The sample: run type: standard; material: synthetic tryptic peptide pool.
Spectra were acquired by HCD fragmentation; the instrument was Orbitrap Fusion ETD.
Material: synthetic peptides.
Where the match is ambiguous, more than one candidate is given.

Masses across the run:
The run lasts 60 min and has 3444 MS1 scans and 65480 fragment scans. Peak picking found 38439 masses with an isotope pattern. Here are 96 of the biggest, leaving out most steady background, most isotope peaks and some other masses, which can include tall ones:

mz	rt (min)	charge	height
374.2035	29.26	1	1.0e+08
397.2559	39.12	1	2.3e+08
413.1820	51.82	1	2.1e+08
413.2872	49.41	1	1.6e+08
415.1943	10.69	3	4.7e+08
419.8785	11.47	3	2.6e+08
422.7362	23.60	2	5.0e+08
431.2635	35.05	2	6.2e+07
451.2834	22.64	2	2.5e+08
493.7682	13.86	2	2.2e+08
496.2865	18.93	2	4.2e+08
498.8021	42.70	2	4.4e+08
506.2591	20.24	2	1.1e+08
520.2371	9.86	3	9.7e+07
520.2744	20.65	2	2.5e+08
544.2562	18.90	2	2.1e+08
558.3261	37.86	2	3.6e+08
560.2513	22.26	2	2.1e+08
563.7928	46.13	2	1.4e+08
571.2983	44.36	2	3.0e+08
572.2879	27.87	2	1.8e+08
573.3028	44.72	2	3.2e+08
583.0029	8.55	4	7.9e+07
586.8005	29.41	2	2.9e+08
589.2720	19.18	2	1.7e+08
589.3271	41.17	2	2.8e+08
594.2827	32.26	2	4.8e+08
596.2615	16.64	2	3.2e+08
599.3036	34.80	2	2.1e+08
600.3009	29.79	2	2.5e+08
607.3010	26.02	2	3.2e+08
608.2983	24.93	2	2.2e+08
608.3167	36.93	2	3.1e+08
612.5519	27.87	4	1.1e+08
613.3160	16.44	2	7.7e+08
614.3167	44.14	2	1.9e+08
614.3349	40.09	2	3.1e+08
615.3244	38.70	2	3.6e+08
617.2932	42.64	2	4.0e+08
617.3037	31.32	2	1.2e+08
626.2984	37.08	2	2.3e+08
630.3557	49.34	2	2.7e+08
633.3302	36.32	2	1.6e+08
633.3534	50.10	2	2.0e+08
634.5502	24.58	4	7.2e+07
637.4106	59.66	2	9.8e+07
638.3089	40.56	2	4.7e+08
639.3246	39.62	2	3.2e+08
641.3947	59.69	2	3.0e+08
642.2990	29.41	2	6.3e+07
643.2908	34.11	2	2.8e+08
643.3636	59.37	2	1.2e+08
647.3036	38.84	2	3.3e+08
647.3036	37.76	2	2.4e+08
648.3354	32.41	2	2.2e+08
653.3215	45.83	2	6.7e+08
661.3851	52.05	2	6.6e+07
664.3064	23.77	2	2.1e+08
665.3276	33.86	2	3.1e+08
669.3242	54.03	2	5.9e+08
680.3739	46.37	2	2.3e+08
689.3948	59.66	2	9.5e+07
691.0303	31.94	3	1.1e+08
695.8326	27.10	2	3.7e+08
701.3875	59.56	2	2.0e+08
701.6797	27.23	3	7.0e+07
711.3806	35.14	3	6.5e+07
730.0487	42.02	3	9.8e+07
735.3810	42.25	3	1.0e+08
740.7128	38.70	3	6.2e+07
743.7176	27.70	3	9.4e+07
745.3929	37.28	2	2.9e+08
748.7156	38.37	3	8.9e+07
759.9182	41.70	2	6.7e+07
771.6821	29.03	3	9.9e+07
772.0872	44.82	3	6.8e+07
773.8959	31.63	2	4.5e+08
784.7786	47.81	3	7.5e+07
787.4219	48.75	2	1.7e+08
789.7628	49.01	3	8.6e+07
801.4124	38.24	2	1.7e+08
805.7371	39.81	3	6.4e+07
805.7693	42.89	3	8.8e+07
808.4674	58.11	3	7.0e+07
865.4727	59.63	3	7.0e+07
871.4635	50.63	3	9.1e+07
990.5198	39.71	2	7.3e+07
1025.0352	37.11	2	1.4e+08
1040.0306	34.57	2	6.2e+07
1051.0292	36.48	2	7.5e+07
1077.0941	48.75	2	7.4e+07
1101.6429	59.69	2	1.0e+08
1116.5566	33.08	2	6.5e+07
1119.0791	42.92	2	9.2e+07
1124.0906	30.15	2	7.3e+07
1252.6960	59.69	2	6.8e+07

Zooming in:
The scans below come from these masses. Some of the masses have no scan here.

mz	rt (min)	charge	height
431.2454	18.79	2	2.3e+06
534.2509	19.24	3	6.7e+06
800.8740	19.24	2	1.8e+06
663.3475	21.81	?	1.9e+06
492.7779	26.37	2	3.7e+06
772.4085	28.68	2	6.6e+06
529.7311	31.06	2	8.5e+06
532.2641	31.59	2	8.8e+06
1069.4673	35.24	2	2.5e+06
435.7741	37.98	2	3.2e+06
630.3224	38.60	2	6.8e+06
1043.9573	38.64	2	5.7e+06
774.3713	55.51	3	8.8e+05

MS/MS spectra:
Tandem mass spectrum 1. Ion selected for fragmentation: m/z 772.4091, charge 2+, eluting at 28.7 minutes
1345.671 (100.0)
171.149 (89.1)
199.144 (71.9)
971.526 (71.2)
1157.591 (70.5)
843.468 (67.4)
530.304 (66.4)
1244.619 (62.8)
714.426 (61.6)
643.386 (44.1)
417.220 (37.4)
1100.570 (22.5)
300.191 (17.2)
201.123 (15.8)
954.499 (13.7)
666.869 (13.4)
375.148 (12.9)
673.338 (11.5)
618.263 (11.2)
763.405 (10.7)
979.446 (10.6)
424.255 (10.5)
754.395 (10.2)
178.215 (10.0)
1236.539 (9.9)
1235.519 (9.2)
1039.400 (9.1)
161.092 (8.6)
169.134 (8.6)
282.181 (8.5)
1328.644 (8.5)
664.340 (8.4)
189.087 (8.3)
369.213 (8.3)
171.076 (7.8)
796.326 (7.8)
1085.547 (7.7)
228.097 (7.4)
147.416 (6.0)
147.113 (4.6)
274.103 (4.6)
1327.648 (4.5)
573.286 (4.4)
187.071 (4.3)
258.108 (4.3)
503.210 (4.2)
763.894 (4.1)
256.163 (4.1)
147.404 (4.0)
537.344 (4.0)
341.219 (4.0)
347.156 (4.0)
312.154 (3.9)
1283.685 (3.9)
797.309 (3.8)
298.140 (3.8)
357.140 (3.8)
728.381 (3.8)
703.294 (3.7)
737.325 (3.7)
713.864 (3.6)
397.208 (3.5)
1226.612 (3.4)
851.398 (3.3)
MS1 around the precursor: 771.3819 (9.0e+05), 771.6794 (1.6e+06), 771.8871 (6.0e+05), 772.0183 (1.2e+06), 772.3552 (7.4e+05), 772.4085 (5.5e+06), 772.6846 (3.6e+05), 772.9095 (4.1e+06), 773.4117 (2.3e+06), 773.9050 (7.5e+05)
Peptide: VVTSGEQEAILRGNA (firm)
Fragment ions: 417.220 = y4 | 530.304 = y5 | 643.386 = y6 | 714.426 = y7 | 843.468 = y8 | 971.526 = y9 | 1100.570 = y10 | 1157.591 = y11 | 1244.619 = y12 | 1345.671 = y13 | 673.338 = y13²⁺ | 199.144 = b2 | 300.191 = b3 | 573.286 = b6 | 1283.685 = b12 | 187.071 = y2-NH3 | 954.499 = y9-NH3 | 1226.612 = y12-H2O | 1327.648 = y13-H2O | 1328.644 = y13-NH3 | 713.864 = y14-H2O²⁺ | 282.181 = b3-H2O | 369.213 = b4-H2O | 171.149 = a2 | 763.405 = precursor-H2O²⁺ | 763.894 = precursor-NH3²⁺ | 161.092 = TS-CO internal | 171.076 = TS-H2O internal | 189.087 = TS internal | 201.123 = VT internal | 258.108 = EQ internal | 274.103 = SGE internal | 375.148 = TSGE internal

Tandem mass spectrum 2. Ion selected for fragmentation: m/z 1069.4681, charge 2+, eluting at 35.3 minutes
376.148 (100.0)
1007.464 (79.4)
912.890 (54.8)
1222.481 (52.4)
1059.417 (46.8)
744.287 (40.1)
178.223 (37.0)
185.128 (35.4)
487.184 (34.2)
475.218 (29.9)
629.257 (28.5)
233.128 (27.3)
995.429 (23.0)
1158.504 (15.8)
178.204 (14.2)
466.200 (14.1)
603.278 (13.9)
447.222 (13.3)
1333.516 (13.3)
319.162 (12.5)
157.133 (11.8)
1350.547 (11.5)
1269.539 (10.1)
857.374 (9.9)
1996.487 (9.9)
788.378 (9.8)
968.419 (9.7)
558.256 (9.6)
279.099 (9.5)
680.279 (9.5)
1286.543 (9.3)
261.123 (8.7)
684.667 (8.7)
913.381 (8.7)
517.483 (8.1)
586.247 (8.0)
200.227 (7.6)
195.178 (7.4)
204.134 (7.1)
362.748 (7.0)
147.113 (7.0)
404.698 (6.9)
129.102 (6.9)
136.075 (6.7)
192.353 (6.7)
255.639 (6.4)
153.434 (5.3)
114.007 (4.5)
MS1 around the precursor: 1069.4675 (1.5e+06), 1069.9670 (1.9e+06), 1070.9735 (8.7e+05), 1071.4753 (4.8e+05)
Peptide: AEIPYDVQYSDIDYM[Oxidation]DGK (firm)
Fragment ions: 147.113 = y1 | 204.134 = y2 | 319.162 = y3 | 466.200 = y4 | 629.257 = y5 | 744.287 = y6 | 857.374 = y7 | 1059.417 = y9 | 1222.481 = y10 | 1350.547 = y11 | 912.890 = y15²⁺ | 788.378 = b7 | 129.102 = y1-H2O | 680.279 = y6-CH4SO | 995.429 = y9-CH4SO | 1158.504 = y10-CH4SO | 1286.543 = y11-CH4SO | 1333.516 = y11-NH3 | 376.148 = PYD internal | 475.218 = PYDV internal | 603.278 = PYDVQ internal | 136.075 = imm. Y | 913.381 = y15²⁺+i

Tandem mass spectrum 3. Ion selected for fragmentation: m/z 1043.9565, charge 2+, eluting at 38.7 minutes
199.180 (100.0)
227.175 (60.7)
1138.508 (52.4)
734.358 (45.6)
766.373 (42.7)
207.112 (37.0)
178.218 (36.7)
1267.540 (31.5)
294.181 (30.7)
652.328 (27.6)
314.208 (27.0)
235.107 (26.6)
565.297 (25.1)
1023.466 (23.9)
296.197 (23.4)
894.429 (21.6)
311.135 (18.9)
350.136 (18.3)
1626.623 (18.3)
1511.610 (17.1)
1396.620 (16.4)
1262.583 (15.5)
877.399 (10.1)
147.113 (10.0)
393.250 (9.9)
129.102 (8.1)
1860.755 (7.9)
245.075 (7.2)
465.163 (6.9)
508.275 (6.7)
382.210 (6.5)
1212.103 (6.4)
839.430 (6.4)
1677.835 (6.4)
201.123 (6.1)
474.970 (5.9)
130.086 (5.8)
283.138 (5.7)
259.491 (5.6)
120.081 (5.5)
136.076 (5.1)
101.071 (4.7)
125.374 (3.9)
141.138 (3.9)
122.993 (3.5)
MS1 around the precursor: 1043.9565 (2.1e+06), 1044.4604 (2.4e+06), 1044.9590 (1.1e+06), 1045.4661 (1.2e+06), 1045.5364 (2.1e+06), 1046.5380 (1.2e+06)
Peptide: IISFDDEEDEQNSGDVFK (firm)
Fragment ions: 147.113 = y1 | 294.181 = y2 | 393.250 = y3 | 508.275 = y4 | 565.297 = y5 | 652.328 = y6 | 766.373 = y7 | 894.429 = y8 | 1023.466 = y9 | 1138.508 = y10 | 1267.540 = y11 | 1511.610 = y13 | 1626.623 = y14 | 1860.755 = y16 | 227.175 = b2 | 314.208 = b3 | 129.102 = y1-H2O | 130.086 = y1-NH3 | 877.399 = y8-NH3 | 296.197 = b3-H2O | 199.180 = a2 | 201.123 = IS internal | 207.112 = SF-CO internal | 235.107 = SF internal | 245.075 = DE internal | 350.136 = SFD internal | 465.163 = SFDD internal | 101.071 = imm. Q | 120.081 = imm. F

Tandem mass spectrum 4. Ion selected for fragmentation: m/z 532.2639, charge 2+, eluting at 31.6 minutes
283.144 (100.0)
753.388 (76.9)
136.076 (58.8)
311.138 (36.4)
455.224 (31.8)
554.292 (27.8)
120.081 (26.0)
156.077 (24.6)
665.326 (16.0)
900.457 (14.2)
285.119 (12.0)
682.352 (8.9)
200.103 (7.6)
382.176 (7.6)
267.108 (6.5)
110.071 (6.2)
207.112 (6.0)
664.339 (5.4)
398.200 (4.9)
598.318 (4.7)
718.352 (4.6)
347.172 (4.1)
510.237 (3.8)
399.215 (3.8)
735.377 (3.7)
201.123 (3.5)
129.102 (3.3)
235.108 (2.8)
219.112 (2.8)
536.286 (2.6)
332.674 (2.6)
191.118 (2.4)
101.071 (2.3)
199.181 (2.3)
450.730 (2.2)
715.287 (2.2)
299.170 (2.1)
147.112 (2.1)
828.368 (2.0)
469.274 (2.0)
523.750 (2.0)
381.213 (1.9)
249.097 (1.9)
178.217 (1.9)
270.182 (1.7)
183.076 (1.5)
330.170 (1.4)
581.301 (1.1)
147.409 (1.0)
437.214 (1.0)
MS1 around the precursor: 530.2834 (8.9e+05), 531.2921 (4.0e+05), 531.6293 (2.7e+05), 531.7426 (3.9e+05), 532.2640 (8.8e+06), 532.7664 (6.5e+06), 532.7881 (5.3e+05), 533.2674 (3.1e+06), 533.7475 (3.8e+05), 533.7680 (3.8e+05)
Peptide: YFAQVGLEH (firm)
Fragment ions: 156.077 = y1 | 285.119 = y2 | 398.200 = y3 | 455.224 = y4 | 554.292 = y5 | 682.352 = y6 | 753.388 = y7 | 900.457 = y8 | 450.730 = y8²⁺ | 311.138 = b2 | 382.176 = b3 | 510.237 = b4 | 267.108 = y2-H2O | 437.214 = y4-H2O | 219.112 = y4-H2O²⁺ | 536.286 = y5-H2O | 664.339 = y6-H2O | 665.326 = y6-NH3 | 332.674 = y6-H2O²⁺ | 735.377 = y7-H2O | 283.144 = a2 | 523.750 = precursor-NH3²⁺ | 200.103 = AQ internal | 270.182 = VGL internal | 299.170 = AQV internal | 347.172 = FAQ internal | 101.071 = imm. Q | 110.071 = imm. H | 120.081 = imm. F | 136.076 = imm. Y

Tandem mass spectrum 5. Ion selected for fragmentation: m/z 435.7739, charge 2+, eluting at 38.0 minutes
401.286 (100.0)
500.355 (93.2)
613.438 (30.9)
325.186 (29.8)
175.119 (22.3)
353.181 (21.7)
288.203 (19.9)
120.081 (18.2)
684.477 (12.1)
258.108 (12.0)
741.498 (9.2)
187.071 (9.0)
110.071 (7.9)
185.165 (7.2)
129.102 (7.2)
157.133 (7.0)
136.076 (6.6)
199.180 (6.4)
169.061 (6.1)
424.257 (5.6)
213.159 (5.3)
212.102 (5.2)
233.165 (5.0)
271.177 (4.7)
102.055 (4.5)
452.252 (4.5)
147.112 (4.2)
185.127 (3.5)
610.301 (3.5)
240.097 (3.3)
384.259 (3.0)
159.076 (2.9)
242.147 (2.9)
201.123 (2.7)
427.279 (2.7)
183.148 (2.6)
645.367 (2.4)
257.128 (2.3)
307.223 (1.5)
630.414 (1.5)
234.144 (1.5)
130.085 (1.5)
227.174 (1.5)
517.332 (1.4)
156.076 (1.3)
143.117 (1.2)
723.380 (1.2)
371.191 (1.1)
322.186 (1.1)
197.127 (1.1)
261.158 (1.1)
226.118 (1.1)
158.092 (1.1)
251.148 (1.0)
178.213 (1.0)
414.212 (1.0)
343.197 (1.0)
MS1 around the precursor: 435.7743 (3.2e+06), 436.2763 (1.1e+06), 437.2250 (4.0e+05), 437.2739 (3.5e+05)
Peptide: EGALVLLR (firm)
Fragment ions: 175.119 = y1 | 288.203 = y2 | 401.286 = y3 | 500.355 = y4 | 613.438 = y5 | 307.223 = y5²⁺ | 684.477 = y6 | 741.498 = y7 | 187.071 = b2 | 258.108 = b3 | 371.191 = b4 | 158.092 = y1-NH3 | 271.177 = y2-NH3 | 384.259 = y3-NH3 | 169.061 = b2-H2O | 240.097 = b3-H2O | 353.181 = b4-H2O | 452.252 = b5-H2O | 102.055 = a1 | 159.076 = a2 | 343.197 = a4 | 157.133 = AL-CO internal | 185.127 = AL internal | 185.165 = LV-CO internal | 199.180 = LL-CO internal | 213.159 = LV internal | 227.174 = LL internal | 242.147 = GAL internal

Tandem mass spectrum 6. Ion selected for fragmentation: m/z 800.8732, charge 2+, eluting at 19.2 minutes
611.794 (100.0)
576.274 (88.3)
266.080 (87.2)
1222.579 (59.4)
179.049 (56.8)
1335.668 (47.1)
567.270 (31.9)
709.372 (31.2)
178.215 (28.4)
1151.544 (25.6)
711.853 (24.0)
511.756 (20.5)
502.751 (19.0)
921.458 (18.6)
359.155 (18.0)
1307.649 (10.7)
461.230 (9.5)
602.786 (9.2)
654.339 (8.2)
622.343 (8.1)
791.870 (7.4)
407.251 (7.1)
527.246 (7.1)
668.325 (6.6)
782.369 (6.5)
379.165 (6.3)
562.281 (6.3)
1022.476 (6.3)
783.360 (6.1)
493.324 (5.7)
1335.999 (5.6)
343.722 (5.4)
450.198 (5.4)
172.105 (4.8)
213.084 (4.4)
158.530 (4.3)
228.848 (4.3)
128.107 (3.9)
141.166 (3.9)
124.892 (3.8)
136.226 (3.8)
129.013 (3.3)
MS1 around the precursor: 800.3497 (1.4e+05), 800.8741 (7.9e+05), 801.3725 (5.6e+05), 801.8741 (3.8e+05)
Peptide: RHLSQSPDTEALSC[Carbamidomethyl] (firm)
Fragment ions: 179.049 = y1 | 266.080 = y2 | 379.165 = y3 | 450.198 = y4 | 407.251 = b3 | 622.343 = b5 | 709.372 = b6 | 921.458 = b8 | 461.230 = b8²⁺ | 511.756 = b9²⁺ | 1151.544 = b10 | 576.274 = b10²⁺ | 1222.579 = b11 | 611.794 = b11²⁺ | 1335.668 = b12 | 711.853 = b13²⁺ | 502.751 = b9-H2O²⁺ | 567.270 = b10-H2O²⁺ | 602.786 = b11-H2O²⁺ | 791.870 = precursor-H2O²⁺ | 213.084 = PD internal

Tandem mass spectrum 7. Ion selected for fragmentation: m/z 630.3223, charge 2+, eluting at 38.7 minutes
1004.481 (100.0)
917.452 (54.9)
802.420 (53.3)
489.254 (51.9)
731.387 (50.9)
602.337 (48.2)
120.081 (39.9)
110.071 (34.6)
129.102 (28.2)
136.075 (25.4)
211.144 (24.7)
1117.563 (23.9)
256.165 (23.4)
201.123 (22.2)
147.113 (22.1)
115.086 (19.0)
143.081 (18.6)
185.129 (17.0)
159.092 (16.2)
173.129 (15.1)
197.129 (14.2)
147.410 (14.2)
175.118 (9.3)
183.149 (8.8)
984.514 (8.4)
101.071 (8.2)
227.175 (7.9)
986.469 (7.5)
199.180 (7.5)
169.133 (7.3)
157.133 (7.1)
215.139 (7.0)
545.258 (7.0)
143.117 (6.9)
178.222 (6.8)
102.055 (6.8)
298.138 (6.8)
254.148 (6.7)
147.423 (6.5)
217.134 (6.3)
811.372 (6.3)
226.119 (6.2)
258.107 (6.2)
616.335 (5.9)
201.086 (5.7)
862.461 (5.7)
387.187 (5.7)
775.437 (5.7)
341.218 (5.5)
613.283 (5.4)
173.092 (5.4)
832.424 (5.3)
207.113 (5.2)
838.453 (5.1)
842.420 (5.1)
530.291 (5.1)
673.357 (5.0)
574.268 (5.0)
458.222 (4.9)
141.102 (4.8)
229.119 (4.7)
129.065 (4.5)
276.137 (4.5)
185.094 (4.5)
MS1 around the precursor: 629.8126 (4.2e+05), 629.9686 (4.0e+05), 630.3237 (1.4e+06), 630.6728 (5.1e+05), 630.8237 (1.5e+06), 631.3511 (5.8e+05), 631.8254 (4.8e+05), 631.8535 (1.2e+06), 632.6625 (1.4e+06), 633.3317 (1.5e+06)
Peptide: AALSDAELGRWA (firm)
Fragment ions: 276.137 = y2 | 489.254 = y4 | 602.337 = y5 | 731.387 = y6 | 802.420 = y7 | 917.452 = y8 | 1004.481 = y9 | 1117.563 = y10 | 143.081 = b2 | 256.165 = b3 | 458.222 = b5 | 984.514 = b10 | 986.469 = y9-H2O | 115.086 = a2 | 157.133 = AL-CO internal | 173.092 = AE-CO internal | 173.129 = LS-CO internal | 185.129 = AL internal | 201.086 = AE internal | 201.123 = LS internal | 387.187 = ALSD internal | 102.055 = imm. E | 159.092 = imm. W

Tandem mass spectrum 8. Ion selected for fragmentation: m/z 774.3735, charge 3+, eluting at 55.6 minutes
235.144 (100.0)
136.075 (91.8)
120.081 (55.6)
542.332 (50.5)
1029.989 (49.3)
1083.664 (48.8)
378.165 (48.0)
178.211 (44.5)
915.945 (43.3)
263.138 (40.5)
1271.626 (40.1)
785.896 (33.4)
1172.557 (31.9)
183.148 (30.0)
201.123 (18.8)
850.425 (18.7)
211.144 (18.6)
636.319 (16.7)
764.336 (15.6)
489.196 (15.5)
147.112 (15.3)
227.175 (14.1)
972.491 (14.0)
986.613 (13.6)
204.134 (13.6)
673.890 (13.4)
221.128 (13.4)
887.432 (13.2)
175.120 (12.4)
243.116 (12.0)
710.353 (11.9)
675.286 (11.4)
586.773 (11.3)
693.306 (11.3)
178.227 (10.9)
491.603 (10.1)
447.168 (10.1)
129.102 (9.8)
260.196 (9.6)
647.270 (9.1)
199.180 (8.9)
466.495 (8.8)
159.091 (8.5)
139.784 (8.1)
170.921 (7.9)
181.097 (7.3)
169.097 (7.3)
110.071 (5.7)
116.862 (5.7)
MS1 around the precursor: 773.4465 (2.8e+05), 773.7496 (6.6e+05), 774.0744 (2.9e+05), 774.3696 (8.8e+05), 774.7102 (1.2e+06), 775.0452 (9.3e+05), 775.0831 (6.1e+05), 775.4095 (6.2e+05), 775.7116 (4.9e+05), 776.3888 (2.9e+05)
Peptide: YVDIMEWLVGTHLATGESDGK (firm)
Fragment ions: 147.112 = y1 | 204.134 = y2 | 693.306 = y7 | 764.336 = y8 | 1172.557 = y12 | 586.773 = y12²⁺ | 1271.626 = y13 | 636.319 = y13²⁺ | 785.896 = y15²⁺ | 850.425 = y16²⁺ | 915.945 = y17²⁺ | 972.491 = y18²⁺ | 1029.989 = y19²⁺ | 263.138 = b2 | 378.165 = b3 | 129.102 = y1-H2O | 675.286 = y7-H2O | 235.144 = a2 | 447.168 = MEW internal | 489.196 = DIME internal | 110.071 = imm. H | 136.075 = imm. Y | 159.091 = imm. W

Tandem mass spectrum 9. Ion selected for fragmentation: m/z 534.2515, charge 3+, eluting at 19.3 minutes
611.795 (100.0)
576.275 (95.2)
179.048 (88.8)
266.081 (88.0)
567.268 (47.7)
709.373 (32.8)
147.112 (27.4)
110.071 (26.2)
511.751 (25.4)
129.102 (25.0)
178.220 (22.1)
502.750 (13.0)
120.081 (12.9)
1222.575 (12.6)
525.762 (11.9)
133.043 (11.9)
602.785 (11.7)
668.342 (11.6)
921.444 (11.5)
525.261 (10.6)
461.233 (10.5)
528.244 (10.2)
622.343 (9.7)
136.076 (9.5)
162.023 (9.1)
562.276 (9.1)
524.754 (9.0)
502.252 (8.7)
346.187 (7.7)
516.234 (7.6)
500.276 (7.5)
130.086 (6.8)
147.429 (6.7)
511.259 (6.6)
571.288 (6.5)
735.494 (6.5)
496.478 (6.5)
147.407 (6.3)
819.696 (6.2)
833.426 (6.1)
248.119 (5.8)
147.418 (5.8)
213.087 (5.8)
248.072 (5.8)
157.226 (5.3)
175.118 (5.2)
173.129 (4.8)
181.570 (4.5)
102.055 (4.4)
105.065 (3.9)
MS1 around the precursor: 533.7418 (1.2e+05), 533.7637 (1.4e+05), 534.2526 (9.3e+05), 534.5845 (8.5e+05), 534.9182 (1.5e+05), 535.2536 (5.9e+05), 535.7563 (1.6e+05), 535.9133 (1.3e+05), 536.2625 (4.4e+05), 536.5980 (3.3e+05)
The same neutral mass as scan 6, at another charge and at about the same time. The peaks in common include scan 6's b8, b8²⁺, b9²⁺, b10²⁺, b11, b11²⁺, y1 and y2.
Peptide: RHLSQSPDTEALSC[Carbamidomethyl] (firm)
Fragment ions: 179.048 = y1 | 266.081 = y2 | 622.343 = b5 | 709.373 = b6 | 921.444 = b8 | 461.233 = b8²⁺ | 511.751 = b9²⁺ | 576.275 = b10²⁺ | 1222.575 = b11 | 611.795 = b11²⁺ | 668.342 = b12²⁺ | 248.072 = y2-H2O | 346.187 = b6-H2O²⁺ | 502.750 = b9-H2O²⁺ | 567.268 = b10-H2O²⁺ | 602.785 = b11-H2O²⁺ | 528.244 = precursor-H2O³⁺ | 213.087 = PD internal | 102.055 = imm. E | 110.071 = imm. H | 133.043 = imm. C(cam)

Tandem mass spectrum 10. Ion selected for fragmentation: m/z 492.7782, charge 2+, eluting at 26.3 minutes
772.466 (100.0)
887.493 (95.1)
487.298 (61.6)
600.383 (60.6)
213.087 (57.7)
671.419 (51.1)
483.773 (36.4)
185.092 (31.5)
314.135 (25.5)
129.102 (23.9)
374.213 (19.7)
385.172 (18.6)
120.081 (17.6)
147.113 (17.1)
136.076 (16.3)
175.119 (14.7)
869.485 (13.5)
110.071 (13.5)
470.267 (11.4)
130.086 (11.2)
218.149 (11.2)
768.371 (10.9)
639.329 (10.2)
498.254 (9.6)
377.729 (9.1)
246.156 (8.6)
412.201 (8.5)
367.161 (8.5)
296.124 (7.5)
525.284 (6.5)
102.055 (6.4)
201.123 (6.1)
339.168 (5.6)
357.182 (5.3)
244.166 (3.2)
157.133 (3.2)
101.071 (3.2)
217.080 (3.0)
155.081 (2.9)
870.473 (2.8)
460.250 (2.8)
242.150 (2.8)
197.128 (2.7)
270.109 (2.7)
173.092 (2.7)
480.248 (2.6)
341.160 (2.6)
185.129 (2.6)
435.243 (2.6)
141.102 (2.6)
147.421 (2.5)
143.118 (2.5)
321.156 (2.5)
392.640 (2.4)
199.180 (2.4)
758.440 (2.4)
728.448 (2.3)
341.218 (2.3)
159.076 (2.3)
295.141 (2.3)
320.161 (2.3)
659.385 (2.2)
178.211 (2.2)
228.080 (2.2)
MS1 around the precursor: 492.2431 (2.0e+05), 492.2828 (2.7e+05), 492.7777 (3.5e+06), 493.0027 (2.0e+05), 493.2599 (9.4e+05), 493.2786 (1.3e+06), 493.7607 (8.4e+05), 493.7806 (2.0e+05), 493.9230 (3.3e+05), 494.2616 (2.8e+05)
Peptide: PDTALLQAR (firm)
Fragment ions: 175.119 = y1 | 246.156 = y2 | 374.213 = y3 | 487.298 = y4 | 600.383 = y5 | 671.419 = y6 | 772.466 = y7 | 887.493 = y8 | 213.087 = b2 | 314.135 = b3 | 385.172 = b4 | 498.254 = b5 | 470.267 = y4-NH3 | 377.729 = y7-H2O²⁺ | 869.485 = y8-H2O | 870.473 = y8-NH3 | 435.243 = y8-H2O²⁺ | 296.124 = b3-H2O | 367.161 = b4-H2O | 480.248 = b5-H2O | 185.092 = a2 | 357.182 = a4 | 483.773 = precursor-H2O²⁺ | 155.081 = TA-H2O internal | 157.133 = AL-CO internal | 173.092 = TA internal | 185.129 = AL internal | 217.080 = DT internal | 242.150 = LQ internal | 101.071 = imm. Q

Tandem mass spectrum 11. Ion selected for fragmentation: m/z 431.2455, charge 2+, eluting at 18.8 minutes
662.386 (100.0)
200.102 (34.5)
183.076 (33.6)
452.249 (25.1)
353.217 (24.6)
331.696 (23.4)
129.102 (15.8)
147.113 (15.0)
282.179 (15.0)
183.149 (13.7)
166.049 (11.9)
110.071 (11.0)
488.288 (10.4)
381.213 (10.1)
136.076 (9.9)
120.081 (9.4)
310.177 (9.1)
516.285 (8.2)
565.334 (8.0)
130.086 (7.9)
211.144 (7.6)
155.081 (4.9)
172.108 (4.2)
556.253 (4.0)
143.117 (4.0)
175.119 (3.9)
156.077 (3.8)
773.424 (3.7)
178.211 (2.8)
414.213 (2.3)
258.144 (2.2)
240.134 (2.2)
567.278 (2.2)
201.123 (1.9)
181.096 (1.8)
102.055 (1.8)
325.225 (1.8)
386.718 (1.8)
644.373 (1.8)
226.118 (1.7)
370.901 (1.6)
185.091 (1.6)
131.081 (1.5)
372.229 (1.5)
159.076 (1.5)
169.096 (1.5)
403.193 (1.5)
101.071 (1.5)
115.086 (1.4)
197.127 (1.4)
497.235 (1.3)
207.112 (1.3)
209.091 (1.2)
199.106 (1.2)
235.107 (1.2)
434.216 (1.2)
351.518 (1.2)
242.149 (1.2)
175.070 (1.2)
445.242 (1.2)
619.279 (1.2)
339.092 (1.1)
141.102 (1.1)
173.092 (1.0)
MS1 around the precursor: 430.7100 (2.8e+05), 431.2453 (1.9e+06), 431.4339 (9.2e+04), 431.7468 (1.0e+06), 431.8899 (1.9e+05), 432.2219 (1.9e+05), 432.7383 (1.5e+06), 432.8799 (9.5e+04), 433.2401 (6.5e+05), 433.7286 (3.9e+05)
Peptide: AQPIAAYK (firm)
Fragment ions: 147.113 = y1 | 310.177 = y2 | 381.213 = y3 | 452.249 = y4 | 565.334 = y5 | 662.386 = y6 | 331.696 = y6²⁺ | 200.102 = b2 | 129.102 = y1-H2O | 130.086 = y1-NH3 | 773.424 = y7-NH3 | 183.076 = b2-NH3 | 172.108 = a2 | 183.149 = PI-CO internal | 207.112 = AY-CO internal | 211.144 = PI internal | 226.118 = QP internal | 235.107 = AY internal | 282.179 = PIA internal | 353.217 = PIAA internal | 516.285 = PIAAY internal | 101.071 = imm. Q | 136.076 = imm. Y

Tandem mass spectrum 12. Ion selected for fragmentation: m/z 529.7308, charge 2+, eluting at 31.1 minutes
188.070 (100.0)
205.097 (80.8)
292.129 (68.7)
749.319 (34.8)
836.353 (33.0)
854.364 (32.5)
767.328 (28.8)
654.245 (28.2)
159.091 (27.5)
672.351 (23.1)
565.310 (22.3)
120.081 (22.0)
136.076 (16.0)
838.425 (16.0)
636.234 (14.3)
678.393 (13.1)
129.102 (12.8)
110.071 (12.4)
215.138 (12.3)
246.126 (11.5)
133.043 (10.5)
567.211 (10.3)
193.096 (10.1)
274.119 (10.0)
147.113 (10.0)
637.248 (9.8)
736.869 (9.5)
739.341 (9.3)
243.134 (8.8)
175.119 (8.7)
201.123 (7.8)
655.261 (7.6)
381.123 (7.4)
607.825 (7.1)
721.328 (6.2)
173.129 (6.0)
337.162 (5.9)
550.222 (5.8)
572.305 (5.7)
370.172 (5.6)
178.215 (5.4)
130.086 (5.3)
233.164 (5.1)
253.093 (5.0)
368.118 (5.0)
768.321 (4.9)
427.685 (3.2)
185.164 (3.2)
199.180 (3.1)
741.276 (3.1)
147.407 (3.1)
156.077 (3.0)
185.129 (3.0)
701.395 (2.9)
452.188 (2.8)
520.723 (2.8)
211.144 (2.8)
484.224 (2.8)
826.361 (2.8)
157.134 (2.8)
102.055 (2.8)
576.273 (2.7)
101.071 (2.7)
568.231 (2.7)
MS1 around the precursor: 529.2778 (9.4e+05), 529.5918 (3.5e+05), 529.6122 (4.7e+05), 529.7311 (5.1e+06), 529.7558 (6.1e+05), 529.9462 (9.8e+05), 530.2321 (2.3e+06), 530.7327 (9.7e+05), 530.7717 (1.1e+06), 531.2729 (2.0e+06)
Peptide: AQHDDSLSW (firm)
Fragment ions: 205.097 = y1 | 292.129 = y2 | 337.162 = b3 | 452.188 = b4 | 567.211 = b5 | 654.245 = b6 | 767.328 = b7 | 854.364 = b8 | 427.685 = b8²⁺ | 274.119 = y2-H2O | 636.234 = b6-H2O | 749.319 = b7-H2O | 836.353 = b8-H2O | 739.341 = a7 | 826.361 = a8 | 520.723 = precursor-H2O²⁺ | 173.129 = SL-CO internal | 201.123 = SL internal | 253.093 = HD internal | 368.118 = HDD internal | 101.071 = imm. Q | 110.071 = imm. H | 159.091 = imm. W | 637.248 = b6-H2O+i | 768.321 = b7+i

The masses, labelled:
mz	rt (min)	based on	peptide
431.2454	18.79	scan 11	AQPIAAYK
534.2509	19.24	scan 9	RHLSQSPDTEALSC[Carbamidomethyl]
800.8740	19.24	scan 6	RHLSQSPDTEALSC[Carbamidomethyl]
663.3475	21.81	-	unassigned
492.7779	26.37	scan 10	PDTALLQAR
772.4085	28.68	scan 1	VVTSGEQEAILRGNA
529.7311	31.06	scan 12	AQHDDSLSW
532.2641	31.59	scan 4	YFAQVGLEH
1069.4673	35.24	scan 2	AEIPYDVQYSDIDYM[Oxidation]DGK
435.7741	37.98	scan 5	EGALVLLR
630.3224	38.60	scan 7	AALSDAELGRWA
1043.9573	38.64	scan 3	IISFDDEEDEQNSGDVFK
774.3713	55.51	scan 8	YVDIMEWLVGTHLATGESDGK